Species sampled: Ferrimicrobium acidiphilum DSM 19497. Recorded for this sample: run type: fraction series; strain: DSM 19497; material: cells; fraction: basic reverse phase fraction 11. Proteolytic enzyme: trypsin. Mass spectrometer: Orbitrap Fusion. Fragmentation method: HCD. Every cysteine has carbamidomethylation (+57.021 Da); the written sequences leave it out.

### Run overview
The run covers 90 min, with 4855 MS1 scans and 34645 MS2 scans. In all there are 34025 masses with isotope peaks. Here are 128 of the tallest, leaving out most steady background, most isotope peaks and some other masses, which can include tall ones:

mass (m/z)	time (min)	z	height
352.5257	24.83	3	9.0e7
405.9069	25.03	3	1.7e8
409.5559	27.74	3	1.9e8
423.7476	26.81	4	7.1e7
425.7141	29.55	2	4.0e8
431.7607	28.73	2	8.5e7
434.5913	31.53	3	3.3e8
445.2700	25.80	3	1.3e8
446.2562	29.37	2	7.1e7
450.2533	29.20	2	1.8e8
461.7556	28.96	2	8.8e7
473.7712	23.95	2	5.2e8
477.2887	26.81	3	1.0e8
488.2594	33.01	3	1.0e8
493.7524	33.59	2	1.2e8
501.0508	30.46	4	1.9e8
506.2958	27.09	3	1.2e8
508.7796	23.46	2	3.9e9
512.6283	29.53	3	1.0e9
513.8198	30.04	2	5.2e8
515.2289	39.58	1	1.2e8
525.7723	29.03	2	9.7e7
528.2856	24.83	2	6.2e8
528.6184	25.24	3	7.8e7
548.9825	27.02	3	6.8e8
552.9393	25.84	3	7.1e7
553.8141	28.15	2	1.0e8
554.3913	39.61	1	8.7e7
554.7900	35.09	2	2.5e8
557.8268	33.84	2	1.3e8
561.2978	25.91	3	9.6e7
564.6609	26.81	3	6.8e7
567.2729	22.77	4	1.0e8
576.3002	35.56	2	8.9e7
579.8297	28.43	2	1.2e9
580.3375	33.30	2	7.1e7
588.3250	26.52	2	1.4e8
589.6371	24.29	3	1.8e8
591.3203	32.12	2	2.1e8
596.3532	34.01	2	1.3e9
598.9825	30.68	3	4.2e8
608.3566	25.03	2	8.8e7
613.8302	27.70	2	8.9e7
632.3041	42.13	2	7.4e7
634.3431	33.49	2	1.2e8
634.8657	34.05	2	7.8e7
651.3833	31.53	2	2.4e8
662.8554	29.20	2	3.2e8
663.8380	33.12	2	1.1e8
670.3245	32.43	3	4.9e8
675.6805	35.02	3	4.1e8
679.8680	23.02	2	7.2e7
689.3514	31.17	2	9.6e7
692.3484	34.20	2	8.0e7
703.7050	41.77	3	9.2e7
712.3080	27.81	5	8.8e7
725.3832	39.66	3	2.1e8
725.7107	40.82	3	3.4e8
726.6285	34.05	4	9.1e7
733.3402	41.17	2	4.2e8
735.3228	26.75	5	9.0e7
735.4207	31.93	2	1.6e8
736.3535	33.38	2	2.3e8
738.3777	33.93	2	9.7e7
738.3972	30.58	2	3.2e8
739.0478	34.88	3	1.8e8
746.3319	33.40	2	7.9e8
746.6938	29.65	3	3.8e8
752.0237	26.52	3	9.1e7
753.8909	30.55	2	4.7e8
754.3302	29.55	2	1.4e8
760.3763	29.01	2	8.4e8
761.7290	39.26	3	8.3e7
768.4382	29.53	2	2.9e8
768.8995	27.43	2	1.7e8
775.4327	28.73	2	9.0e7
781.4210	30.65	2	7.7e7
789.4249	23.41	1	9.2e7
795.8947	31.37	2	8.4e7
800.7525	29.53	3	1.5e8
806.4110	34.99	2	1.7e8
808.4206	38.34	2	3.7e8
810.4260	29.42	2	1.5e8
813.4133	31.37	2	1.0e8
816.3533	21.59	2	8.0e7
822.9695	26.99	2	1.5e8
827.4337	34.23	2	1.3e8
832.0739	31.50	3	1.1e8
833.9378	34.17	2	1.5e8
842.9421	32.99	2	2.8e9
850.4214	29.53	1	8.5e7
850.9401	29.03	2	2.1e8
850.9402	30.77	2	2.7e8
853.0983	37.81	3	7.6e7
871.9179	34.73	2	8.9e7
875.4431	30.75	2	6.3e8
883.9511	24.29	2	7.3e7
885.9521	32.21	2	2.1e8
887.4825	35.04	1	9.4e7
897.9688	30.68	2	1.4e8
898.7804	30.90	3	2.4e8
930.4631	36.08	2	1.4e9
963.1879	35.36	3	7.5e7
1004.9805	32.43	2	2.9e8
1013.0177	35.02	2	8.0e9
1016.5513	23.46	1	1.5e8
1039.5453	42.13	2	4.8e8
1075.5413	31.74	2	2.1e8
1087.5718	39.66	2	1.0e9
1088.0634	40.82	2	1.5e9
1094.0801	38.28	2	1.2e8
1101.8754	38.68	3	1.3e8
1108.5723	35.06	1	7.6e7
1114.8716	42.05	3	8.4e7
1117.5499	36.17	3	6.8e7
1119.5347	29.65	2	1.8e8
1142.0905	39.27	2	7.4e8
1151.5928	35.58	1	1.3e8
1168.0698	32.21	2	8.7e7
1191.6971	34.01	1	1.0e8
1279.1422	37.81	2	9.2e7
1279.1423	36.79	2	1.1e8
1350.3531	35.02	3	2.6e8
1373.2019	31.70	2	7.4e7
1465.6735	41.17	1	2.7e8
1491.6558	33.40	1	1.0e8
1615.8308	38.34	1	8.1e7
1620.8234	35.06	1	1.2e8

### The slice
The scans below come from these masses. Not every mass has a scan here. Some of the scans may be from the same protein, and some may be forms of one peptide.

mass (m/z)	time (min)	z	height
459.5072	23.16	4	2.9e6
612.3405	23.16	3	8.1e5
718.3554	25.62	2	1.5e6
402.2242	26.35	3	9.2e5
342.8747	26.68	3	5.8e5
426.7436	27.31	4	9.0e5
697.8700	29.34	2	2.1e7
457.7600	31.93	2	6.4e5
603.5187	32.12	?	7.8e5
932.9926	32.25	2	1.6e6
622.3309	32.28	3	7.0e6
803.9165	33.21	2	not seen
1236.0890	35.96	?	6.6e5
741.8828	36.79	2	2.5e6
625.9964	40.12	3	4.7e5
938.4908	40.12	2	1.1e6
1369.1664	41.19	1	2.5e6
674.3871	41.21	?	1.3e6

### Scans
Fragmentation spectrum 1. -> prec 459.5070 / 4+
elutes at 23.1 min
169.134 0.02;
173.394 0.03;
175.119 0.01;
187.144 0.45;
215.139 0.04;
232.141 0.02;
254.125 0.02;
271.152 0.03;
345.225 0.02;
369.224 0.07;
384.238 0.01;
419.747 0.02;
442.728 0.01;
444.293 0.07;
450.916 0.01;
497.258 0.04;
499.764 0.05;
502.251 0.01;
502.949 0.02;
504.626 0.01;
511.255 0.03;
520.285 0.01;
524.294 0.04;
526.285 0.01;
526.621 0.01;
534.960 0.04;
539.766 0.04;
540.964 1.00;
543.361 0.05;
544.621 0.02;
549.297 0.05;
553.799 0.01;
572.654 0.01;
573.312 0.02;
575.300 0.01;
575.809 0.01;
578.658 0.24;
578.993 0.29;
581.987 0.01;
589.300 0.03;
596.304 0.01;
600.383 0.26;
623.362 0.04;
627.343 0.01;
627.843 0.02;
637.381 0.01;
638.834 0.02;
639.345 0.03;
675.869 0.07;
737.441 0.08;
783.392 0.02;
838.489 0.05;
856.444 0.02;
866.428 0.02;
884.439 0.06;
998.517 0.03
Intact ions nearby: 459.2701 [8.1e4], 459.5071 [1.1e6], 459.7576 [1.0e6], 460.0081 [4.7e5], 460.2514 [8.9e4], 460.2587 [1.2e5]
Call: TINRPGVVCTHGVVLGR (confidence 0.99)
Protein: Uncharacterized protein (FEAC_03980, A0A0D8FWI7)
Peaks accounted for: 175.119 y1, 232.141 y2, 345.225 y3, 444.293 y4, 543.361 y5, 600.383 y6, 737.441 y7, 369.224 y7^2, 838.489 y8, 419.747 y8^2, 998.517 y9, 499.764 y9^2, 549.297 y10^2, 627.343 y12^2, 675.869 y13^2, 450.916 y13^3, 502.949 y14^3, 540.964 y15^3, 578.658 y16^3, 215.139 b2, 187.144 a2, 271.152 NR internal, 384.238 INR internal, 578.993 y16^3+i, 627.843 y12^2+i

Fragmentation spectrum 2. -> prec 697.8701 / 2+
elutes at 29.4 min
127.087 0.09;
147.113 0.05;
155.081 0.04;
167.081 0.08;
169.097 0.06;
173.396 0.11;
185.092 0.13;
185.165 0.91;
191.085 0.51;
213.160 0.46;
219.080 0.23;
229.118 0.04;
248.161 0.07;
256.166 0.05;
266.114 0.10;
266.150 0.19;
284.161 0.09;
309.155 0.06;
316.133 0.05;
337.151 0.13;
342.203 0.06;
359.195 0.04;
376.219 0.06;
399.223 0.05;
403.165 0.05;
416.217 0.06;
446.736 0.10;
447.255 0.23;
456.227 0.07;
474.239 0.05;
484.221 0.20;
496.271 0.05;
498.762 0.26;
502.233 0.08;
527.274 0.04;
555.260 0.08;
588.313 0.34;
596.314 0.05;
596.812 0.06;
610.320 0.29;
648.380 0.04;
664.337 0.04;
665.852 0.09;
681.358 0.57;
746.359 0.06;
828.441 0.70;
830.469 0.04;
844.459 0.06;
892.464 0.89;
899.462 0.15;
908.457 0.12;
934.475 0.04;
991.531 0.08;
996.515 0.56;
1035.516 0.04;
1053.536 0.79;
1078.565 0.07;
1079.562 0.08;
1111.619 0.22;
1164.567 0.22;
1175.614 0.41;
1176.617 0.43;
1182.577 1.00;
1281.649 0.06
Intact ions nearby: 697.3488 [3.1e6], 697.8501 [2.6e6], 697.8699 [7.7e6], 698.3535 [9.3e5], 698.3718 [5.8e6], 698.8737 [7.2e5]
Call: LVEGPAFAYAQTK (confidence 0.99)
Protein: 1,2-epoxyphenylacetyl-CoA isomerase (paaG2, A0A0D8FQ71)
Peaks accounted for: 147.113 y1, 248.161 y2, 376.219 y3, 447.255 y4, 610.320 y5, 681.358 y6, 899.462 y8, 996.515 y9, 498.762 y9^2, 1053.536 y10, 527.274 y10^2, 1182.577 y11, 1281.649 y12, 213.160 b2, 342.203 b3, 399.223 b4, 496.271 b5, 359.195 y3-NH3, 664.337 y6-NH3, 1164.567 y11-H2O, 185.165 a2, 127.087 GP-CO internal, 155.081 GP internal, 169.097 PA internal, 229.118 VE internal

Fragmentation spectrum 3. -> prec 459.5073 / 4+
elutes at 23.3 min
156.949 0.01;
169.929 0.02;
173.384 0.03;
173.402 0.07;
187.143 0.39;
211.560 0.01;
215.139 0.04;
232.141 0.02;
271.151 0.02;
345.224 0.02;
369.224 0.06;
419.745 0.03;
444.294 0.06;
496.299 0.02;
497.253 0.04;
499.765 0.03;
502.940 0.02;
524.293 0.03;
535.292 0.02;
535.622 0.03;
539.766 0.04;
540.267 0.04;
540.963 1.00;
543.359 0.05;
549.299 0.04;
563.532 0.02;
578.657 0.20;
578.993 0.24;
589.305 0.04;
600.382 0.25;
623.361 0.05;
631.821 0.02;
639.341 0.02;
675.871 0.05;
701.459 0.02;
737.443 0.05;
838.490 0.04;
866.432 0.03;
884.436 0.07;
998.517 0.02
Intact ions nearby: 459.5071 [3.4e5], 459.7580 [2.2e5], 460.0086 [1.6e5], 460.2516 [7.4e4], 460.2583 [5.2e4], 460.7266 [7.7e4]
The same precursor as scan 1 and at about the same time. Shared peaks include that scan's y8^2, y9, y9^2, y10^2, y13^2, y14^3, y15^3 and y16^3.
Call: TINRPGVVCTHGVVLGR (confidence 0.99)
Protein: Uncharacterized protein (FEAC_03980, A0A0D8FWI7)
Peaks accounted for: 232.141 y2, 345.224 y3, 444.294 y4, 543.359 y5, 600.382 y6, 737.443 y7, 369.224 y7^2, 838.490 y8, 419.745 y8^2, 998.517 y9, 499.765 y9^2, 549.299 y10^2, 675.871 y13^2, 502.940 y14^3, 540.963 y15^3, 578.657 y16^3, 215.139 b2, 535.292 b15^3, 187.143 a2, 271.151 NR internal, 535.622 b15^3+i, 578.993 y16^3+i

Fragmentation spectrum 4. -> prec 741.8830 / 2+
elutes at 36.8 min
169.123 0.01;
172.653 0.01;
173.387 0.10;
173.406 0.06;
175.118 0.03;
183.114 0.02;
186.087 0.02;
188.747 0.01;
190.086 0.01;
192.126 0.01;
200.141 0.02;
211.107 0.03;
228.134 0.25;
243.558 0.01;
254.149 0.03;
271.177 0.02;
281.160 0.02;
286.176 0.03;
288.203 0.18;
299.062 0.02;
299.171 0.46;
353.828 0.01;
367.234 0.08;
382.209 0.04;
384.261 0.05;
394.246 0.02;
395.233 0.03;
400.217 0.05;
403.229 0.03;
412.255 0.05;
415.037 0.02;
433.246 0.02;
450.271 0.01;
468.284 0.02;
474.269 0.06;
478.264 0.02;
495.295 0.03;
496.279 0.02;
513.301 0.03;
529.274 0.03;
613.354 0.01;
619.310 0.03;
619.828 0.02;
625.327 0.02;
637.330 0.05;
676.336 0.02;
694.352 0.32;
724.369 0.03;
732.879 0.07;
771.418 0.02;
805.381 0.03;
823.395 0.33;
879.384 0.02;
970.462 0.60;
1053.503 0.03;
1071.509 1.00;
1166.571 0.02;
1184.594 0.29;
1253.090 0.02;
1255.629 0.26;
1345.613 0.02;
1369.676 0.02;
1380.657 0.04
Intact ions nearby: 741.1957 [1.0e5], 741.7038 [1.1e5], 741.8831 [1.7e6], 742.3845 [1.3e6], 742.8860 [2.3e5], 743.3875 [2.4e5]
Call: LNALTFEGYADLR (confidence 0.99)
Protein: 1,2-epoxyphenylacetyl-CoA isomerase (paaG2, A0A0D8FQ71)
Peaks accounted for: 175.118 y1, 288.203 y2, 403.229 y3, 474.269 y4, 637.330 y5, 694.352 y6, 823.395 y7, 970.462 y8, 1071.509 y9, 1184.594 y10, 1255.629 y11, 1369.676 y12, 228.134 b2, 299.171 b3, 412.255 b4, 513.301 b5, 676.336 y6-H2O, 805.381 y7-H2O, 1053.503 y9-H2O, 211.107 b2-NH3, 281.160 b3-H2O, 394.246 b4-H2O, 395.233 b4-NH3, 495.295 b5-H2O, 496.279 b5-NH3, 200.141 a2, 271.177 a3, 384.261 a4, 732.879 parent-H2O^2, 186.087 NA internal, 286.176 ALT internal, 400.217 NALT internal, 433.246 ALTF internal

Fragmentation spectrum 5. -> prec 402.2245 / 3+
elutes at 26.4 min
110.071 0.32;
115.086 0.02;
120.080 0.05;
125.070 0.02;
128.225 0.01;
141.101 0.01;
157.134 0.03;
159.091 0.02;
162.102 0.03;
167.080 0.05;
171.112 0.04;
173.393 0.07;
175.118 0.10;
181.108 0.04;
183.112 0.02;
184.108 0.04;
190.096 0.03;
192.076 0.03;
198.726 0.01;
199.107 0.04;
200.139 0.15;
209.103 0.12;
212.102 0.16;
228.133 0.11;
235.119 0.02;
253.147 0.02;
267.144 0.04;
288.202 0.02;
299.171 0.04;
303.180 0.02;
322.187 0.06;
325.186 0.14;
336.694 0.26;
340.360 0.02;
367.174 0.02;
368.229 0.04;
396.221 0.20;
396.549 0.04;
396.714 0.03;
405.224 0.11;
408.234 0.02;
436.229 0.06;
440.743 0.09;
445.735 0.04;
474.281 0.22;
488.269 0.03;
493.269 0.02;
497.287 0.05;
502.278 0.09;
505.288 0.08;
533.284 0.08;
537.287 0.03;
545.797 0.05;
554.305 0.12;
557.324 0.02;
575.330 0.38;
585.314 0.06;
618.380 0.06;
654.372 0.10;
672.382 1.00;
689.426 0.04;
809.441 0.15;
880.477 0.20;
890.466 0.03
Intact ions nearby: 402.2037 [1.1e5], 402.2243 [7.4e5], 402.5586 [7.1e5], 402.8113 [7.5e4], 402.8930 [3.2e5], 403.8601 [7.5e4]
Call: PNIAHPTWLR (confidence 0.99)
Protein: Trehalose-6-phosphate hydrolase (treA, A0A0D8FQG3)
Peaks accounted for: 175.118 y1, 288.202 y2, 474.281 y3, 575.330 y4, 672.382 y5, 336.694 y5^2, 809.441 y6, 405.224 y6^2, 880.477 y7, 440.743 y7^2, 497.287 y8^2, 554.305 y9^2, 212.102 b2, 325.186 b3, 396.221 b4, 533.284 b5, 267.144 b5^2, 557.324 y4-H2O, 654.372 y5-H2O, 396.714 y6-NH3^2, 545.797 y9-NH3^2, 184.108 a2, 368.229 a4, 505.288 a5, 396.549 parent-NH3^3, 171.112 PT-CO internal, 181.108 AH-CO internal, 199.107 PT internal, 200.139 NI-CO internal, 209.103 AH internal, 228.133 NI internal, 235.119 HP internal, 299.171 NIA internal, 322.187 IAH internal, 436.229 NIAH internal, 110.071 imm(H), 159.091 imm(W)

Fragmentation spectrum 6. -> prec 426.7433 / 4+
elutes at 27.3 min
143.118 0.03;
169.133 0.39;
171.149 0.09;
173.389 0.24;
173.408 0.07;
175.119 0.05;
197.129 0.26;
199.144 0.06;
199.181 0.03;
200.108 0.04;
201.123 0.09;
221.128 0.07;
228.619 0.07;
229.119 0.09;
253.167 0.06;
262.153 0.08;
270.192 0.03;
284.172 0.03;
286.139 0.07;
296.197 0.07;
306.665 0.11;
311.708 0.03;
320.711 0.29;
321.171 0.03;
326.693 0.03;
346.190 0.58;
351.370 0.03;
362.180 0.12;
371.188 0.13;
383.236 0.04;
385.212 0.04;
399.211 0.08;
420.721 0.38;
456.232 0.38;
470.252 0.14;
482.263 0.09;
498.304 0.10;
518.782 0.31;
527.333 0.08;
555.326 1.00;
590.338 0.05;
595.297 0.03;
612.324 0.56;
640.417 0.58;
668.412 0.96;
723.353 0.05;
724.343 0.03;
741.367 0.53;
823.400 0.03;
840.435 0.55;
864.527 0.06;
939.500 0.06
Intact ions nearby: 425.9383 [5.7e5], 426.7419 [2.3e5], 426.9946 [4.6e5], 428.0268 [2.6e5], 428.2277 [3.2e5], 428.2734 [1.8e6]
Call: LRVEGLPVVEGVGHSR (confidence 0.99)
Protein: Ribonuclease 3 (rnc, A0A0D8FVP9)
Peaks accounted for: 175.119 y1, 262.153 y2, 399.211 y3, 200.108 y3^2, 456.232 y4, 228.619 y4^2, 612.324 y6, 306.665 y6^2, 741.367 y7, 371.188 y7^2, 840.435 y8, 420.721 y8^2, 939.500 y9, 470.252 y9^2, 518.782 y10^2, 346.190 y10^3, 270.192 b2, 498.304 b4, 555.326 b5, 668.412 b6, 383.236 b7^2, 864.527 b8, 595.297 y6-NH3, 723.353 y7-H2O, 724.343 y7-NH3, 362.180 y7-H2O^2, 823.400 y8-NH3, 253.167 b2-NH3, 527.333 a5, 640.417 a6, 169.133 PV-CO internal, 171.149 VV-CO internal, 197.129 PV internal, 199.144 VV internal, 201.123 VE-CO internal, 229.119 VE internal, 286.139 VEG internal, 296.197 PVV internal, 385.212 VVEG internal, 482.263 PVVEG internal

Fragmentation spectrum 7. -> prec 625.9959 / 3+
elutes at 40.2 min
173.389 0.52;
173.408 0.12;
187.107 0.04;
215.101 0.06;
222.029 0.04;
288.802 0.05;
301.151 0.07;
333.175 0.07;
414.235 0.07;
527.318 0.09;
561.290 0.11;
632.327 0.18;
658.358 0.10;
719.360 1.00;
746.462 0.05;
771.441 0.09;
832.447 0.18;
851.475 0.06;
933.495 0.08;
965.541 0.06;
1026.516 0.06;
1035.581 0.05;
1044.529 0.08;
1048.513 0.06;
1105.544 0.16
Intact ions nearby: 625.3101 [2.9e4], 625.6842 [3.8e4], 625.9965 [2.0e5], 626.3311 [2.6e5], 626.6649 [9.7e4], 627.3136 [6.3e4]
Call: ATQLLMLGDTISAEVADK (confidence 0.99)
Protein: 1,2-epoxyphenylacetyl-CoA isomerase (paaG2, A0A0D8FQ71)
Peaks accounted for: 333.175 y3, 561.290 y5, 632.327 y6, 719.360 y7, 832.447 y8, 933.495 y9, 1048.513 y10, 1105.544 y11, 301.151 b3, 414.235 b4, 527.318 b5, 658.358 b6, 771.441 b7, 1044.529 b10, 1026.516 b10-H2O

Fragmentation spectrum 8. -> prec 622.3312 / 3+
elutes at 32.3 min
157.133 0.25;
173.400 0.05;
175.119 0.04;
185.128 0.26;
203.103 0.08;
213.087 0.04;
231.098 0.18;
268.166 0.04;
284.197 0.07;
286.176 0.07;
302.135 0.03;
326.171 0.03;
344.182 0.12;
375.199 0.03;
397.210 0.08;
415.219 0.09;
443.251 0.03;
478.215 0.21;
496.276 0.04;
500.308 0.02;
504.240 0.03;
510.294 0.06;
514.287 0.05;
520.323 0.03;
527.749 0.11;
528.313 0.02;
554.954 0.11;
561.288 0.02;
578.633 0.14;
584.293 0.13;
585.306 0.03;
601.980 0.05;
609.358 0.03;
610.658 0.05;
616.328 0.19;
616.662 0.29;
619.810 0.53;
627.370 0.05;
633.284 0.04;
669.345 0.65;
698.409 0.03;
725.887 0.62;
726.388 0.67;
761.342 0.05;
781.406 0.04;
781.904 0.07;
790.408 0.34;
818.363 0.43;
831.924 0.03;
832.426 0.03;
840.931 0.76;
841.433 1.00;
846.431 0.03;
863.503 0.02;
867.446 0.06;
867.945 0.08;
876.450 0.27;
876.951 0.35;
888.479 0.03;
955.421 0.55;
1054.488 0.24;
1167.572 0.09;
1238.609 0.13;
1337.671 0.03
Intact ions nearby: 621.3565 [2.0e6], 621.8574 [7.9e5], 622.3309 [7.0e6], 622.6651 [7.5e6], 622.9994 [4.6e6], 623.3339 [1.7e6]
Call: LATELVALVHGQEEAER (confidence 0.99)
Protein: Tyrosine--tRNA ligase (tyrS1, A0A0D8FRA5)
Peaks accounted for: 175.119 y1, 375.199 y3, 504.240 y4, 633.284 y5, 761.342 y6, 818.363 y7, 955.421 y8, 478.215 y8^2, 1054.488 y9, 527.749 y9^2, 1167.572 y10, 584.293 y10^2, 1238.609 y11, 619.810 y11^2, 1337.671 y12, 669.345 y12^2, 725.887 y13^2, 790.408 y14^2, 840.931 y15^2, 876.450 y16^2, 185.128 b2, 286.176 b3, 415.219 b4, 627.370 b6, 698.409 b7, 831.924 y15-H2O^2, 832.426 y15-NH3^2, 867.446 y16-H2O^2, 867.945 y16-NH3^2, 268.166 b3-H2O, 397.210 b4-H2O, 510.294 b5-H2O, 609.358 b6-H2O, 157.133 a2, 616.328 parent-H2O^3, 203.103 TE-CO internal, 213.087 TE-H2O internal, 231.098 TE internal, 284.197 LVA internal, 302.135 ATE internal, 326.171 TEL-H2O internal, 344.182 TEL internal, 443.251 TELV internal, 616.662 parent-H2O^3+i, 726.388 y13^2+i, 841.433 y15^2+i, 876.951 y16^2+i

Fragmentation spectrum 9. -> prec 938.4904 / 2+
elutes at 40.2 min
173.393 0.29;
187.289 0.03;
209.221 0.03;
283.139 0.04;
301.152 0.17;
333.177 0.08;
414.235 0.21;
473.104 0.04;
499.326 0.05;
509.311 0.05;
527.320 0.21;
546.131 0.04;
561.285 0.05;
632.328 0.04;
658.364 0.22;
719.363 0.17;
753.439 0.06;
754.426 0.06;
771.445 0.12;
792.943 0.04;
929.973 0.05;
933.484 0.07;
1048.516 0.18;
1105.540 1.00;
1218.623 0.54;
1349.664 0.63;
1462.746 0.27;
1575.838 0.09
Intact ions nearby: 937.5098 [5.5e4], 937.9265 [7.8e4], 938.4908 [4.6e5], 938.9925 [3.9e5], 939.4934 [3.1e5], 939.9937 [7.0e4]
The same neutral mass as scan 7, in a different charge state and at about the same time. The peaks in common include that scan's b7, y3, y5, y6, y7, y9, y10 and y11.
Call: ATQLLMLGDTISAEVADK (confidence 0.99)
Protein: 1,2-epoxyphenylacetyl-CoA isomerase (paaG2, A0A0D8FQ71)
Peaks accounted for: 333.177 y3, 561.285 y5, 632.328 y6, 719.363 y7, 933.484 y9, 1048.516 y10, 1105.540 y11, 1218.623 y12, 1349.664 y13, 1462.746 y14, 1575.838 y15, 301.152 b3, 414.235 b4, 527.320 b5, 658.364 b6, 771.445 b7, 283.139 b3-H2O, 509.311 b5-H2O, 753.439 b7-H2O, 754.426 b7-NH3, 499.326 a5, 929.973 parent-NH3^2

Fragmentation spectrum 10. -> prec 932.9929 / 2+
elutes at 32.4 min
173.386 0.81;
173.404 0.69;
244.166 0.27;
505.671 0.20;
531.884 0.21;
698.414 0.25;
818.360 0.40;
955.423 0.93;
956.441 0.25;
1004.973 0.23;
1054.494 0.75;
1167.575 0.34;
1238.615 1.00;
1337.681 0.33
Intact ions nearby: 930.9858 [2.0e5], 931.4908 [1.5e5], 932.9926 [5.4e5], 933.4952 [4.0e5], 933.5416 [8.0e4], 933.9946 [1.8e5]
The same neutral mass as scan 8, in a different charge state and at about the same time. Shared peaks include that scan's b7, y7, y8, y9, y10, y11 and y12.
Call: LATELVALVHGQEEAER (confidence 0.90)
Protein: Tyrosine--tRNA ligase (tyrS1, A0A0D8FRA5)
Peaks accounted for: 818.360 y7, 955.423 y8, 1054.494 y9, 1167.575 y10, 1238.615 y11, 1337.681 y12, 698.414 b7

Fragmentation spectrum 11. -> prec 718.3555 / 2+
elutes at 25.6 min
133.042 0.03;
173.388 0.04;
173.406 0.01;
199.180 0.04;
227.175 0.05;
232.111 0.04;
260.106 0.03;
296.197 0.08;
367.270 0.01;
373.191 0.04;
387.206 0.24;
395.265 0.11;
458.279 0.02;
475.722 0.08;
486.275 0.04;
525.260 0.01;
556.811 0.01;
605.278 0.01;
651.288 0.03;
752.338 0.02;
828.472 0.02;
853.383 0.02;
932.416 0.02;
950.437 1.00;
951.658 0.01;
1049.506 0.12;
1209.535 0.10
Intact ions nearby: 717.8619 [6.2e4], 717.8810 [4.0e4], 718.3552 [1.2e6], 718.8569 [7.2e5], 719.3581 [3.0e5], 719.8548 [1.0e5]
Call: ILCVPTTGACSTR (confidence 0.99)
Protein: Alpha/beta hydrolase family protein (FEAC_21100, A0A0D8FS68)
Peaks accounted for: 651.288 y6, 752.338 y7, 853.383 y8, 950.437 y9, 475.722 y9^2, 1049.506 y10, 525.260 y10^2, 1209.535 y11, 227.175 b2, 387.206 b3, 486.275 b4, 199.180 a2, 458.279 a4, 232.111 CV-CO internal, 260.106 CV internal, 373.191 LCV internal, 133.042 imm(C(cam))

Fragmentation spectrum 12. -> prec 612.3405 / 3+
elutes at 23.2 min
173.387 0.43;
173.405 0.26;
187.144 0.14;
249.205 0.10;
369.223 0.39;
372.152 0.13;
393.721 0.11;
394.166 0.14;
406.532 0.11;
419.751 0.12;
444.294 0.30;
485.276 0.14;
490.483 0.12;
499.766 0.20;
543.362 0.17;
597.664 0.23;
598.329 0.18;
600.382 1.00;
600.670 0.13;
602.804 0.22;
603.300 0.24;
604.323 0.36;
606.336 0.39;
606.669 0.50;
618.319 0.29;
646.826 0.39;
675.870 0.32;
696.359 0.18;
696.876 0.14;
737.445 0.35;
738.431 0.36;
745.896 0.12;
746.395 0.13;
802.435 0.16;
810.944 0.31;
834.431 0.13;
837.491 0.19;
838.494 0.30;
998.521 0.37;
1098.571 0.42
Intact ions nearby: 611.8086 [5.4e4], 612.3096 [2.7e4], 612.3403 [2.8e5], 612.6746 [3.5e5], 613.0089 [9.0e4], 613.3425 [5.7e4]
Same neutral mass as scan 3, in a different charge state and at about the same time. The peaks in common include that scan's y6, y7, y7^2, y8, y8^2, y9, y9^2 and y13^2.
Call: TINRPGVVCTHGVVLGR (confidence 0.99)
Protein: Uncharacterized protein (FEAC_03980, A0A0D8FWI7)
Peaks accounted for: 444.294 y4, 543.362 y5, 600.382 y6, 737.445 y7, 369.223 y7^2, 838.494 y8, 419.751 y8^2, 998.521 y9, 499.766 y9^2, 675.870 y13^2, 810.944 y15^2, 485.276 b4, 738.431 b7, 837.491 b8, 1098.571 b10, 618.319 b11^2, 646.826 b12^2, 696.359 b13^2, 745.896 b14^2, 802.435 b15^2, 187.144 a2, 606.336 parent-H2O^3, 606.669 parent-NH3^3, 746.395 b14^2+i

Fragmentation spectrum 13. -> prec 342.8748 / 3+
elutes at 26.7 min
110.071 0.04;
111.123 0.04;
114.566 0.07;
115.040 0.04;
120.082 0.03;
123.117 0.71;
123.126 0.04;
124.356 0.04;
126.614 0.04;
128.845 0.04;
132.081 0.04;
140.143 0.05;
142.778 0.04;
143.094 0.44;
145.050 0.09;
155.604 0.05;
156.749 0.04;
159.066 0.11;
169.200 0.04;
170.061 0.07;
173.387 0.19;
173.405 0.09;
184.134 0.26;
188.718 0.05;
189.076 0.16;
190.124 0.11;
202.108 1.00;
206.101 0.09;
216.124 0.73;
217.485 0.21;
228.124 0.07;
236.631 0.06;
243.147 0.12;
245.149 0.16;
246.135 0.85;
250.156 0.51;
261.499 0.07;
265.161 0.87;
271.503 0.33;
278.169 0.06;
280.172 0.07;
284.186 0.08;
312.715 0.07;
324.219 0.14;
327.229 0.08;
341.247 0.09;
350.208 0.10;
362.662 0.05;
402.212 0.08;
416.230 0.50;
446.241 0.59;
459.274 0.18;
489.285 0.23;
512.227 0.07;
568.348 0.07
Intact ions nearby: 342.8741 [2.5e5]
Call: unidentified

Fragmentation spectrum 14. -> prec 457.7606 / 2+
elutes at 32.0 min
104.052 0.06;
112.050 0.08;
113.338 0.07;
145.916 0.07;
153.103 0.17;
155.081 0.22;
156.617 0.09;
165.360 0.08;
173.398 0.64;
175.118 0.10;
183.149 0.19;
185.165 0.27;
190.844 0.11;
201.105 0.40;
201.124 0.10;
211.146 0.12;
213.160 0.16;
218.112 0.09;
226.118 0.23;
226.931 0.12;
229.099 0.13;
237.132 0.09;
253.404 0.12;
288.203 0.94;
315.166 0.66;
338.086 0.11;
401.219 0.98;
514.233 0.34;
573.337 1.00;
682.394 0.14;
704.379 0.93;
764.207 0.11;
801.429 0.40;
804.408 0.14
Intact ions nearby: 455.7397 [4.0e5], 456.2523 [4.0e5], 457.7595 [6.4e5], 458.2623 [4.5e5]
Call: LPMGIDLR (confidence 0.85)
Protein: Deoxyguanosinetriphosphate triphosphohydrolase (dgt, A0A0D8FSV6)
Peaks accounted for: 175.118 y1, 288.203 y2, 573.337 y5, 704.379 y6, 801.429 y7, 401.219 y7^2, 211.146 b2, 183.149 a2, 201.105 PM-CO internal, 229.099 PM internal, 514.233 PMGID internal, 104.052 imm(M)

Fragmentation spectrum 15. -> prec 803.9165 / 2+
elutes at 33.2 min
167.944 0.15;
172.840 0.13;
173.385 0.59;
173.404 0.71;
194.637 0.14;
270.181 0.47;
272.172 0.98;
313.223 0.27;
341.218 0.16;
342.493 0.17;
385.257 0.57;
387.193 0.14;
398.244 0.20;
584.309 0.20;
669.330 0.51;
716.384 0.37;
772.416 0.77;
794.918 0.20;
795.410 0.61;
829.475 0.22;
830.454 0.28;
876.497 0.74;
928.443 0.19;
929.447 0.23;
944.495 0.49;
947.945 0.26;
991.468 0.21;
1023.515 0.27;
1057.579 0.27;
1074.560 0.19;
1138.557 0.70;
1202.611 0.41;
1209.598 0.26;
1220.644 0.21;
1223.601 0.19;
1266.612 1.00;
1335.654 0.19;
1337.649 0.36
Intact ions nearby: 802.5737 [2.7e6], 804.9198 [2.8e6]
Call: VGLAGADM(ox)GSAYLLPR (confidence 0.99)
Protein: 1,2-epoxyphenylacetyl-CoA isomerase (paaG2, A0A0D8FQ71)
Peaks accounted for: 272.172 y2, 385.257 y3, 876.497 y8, 1023.515 y9, 1138.557 y10, 1209.598 y11, 1266.612 y12, 1337.649 y13, 669.330 y13^2, 270.181 b3, 341.218 b4, 398.244 b5, 584.309 b7, 1335.654 b14, 1074.560 y10-CH4SO, 1202.611 y12-CH4SO, 313.223 a4, 794.918 parent-H2O^2, 795.410 parent-NH3^2

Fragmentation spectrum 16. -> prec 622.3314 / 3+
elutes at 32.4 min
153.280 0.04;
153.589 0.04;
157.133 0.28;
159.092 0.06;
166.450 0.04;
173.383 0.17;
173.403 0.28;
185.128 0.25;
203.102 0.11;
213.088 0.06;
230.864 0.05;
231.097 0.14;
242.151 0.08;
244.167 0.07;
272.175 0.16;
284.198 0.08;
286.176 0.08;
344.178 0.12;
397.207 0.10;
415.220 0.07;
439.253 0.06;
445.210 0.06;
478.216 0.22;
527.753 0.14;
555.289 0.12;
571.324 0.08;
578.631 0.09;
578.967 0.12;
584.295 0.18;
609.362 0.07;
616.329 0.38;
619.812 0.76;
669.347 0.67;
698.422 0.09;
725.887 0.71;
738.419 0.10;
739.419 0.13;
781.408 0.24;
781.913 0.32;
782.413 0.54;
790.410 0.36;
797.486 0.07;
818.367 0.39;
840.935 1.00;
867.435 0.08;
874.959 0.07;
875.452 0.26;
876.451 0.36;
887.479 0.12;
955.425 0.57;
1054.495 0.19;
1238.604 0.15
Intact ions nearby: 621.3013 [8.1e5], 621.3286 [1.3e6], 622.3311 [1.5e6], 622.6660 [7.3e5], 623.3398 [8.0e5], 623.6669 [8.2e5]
Same precursor as scan 8 and at about the same time. Shared peaks include that scan's y9^2, y10^2, y11^2, y12^2, y13^2, y14^2, y15^2 and y16^2.
Call: LATELVALVHGQEEAER (confidence 0.99)
Protein: Tyrosine--tRNA ligase (tyrS1, A0A0D8FRA5)
Peaks accounted for: 818.367 y7, 955.425 y8, 478.216 y8^2, 1054.495 y9, 527.753 y9^2, 584.295 y10^2, 619.812 y11^2, 669.347 y12^2, 725.887 y13^2, 790.410 y14^2, 840.935 y15^2, 876.451 y16^2, 185.128 b2, 286.176 b3, 415.220 b4, 397.207 b4-H2O, 609.362 b6-H2O, 157.133 a2, 616.329 parent-H2O^3, 203.102 TE-CO internal, 213.088 TE-H2O internal, 231.097 TE internal, 284.198 LVA internal

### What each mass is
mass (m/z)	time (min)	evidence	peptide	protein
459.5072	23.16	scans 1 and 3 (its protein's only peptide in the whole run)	TINRPGVVCTHGVVLGR	Uncharacterized protein (A0A0D8FWI7) (rests on one peptide)
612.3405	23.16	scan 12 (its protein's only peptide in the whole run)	TINRPGVVCTHGVVLGR	Uncharacterized protein (A0A0D8FWI7) (rests on one peptide)
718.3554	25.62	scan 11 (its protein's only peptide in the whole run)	ILCVPTTGACSTR	Alpha/beta hydrolase family protein (A0A0D8FS68) (rests on one peptide)
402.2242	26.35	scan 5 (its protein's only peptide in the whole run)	PNIAHPTWLR	treA (rests on one peptide)
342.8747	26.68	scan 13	unknown	-
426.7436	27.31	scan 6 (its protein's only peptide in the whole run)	LRVEGLPVVEGVGHSR	rnc (rests on one peptide)
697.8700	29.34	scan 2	LVEGPAFAYAQTK	paaG2
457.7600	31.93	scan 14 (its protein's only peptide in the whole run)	LPMGIDLR	dgt (rests on one peptide)
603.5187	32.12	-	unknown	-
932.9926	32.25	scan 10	LATELVALVHGQEEAER	tyrS1
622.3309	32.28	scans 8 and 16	LATELVALVHGQEEAER	tyrS1
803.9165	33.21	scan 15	VGLAGADM(ox)GSAYLLPR	paaG2
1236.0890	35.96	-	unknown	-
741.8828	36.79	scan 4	LNALTFEGYADLR	paaG2
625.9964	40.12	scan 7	ATQLLMLGDTISAEVADK	paaG2
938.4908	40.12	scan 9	ATQLLMLGDTISAEVADK	paaG2
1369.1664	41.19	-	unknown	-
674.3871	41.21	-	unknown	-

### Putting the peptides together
- Scans 2, 4, 7, 9 and 15: 4 peptides of 1,2-epoxyphenylacetyl-CoA isomerase (paaG2, A0A0D8FQ71). These scans cover residues 36-48, 151-166, 173-190 and 214-226 of its 275 residues.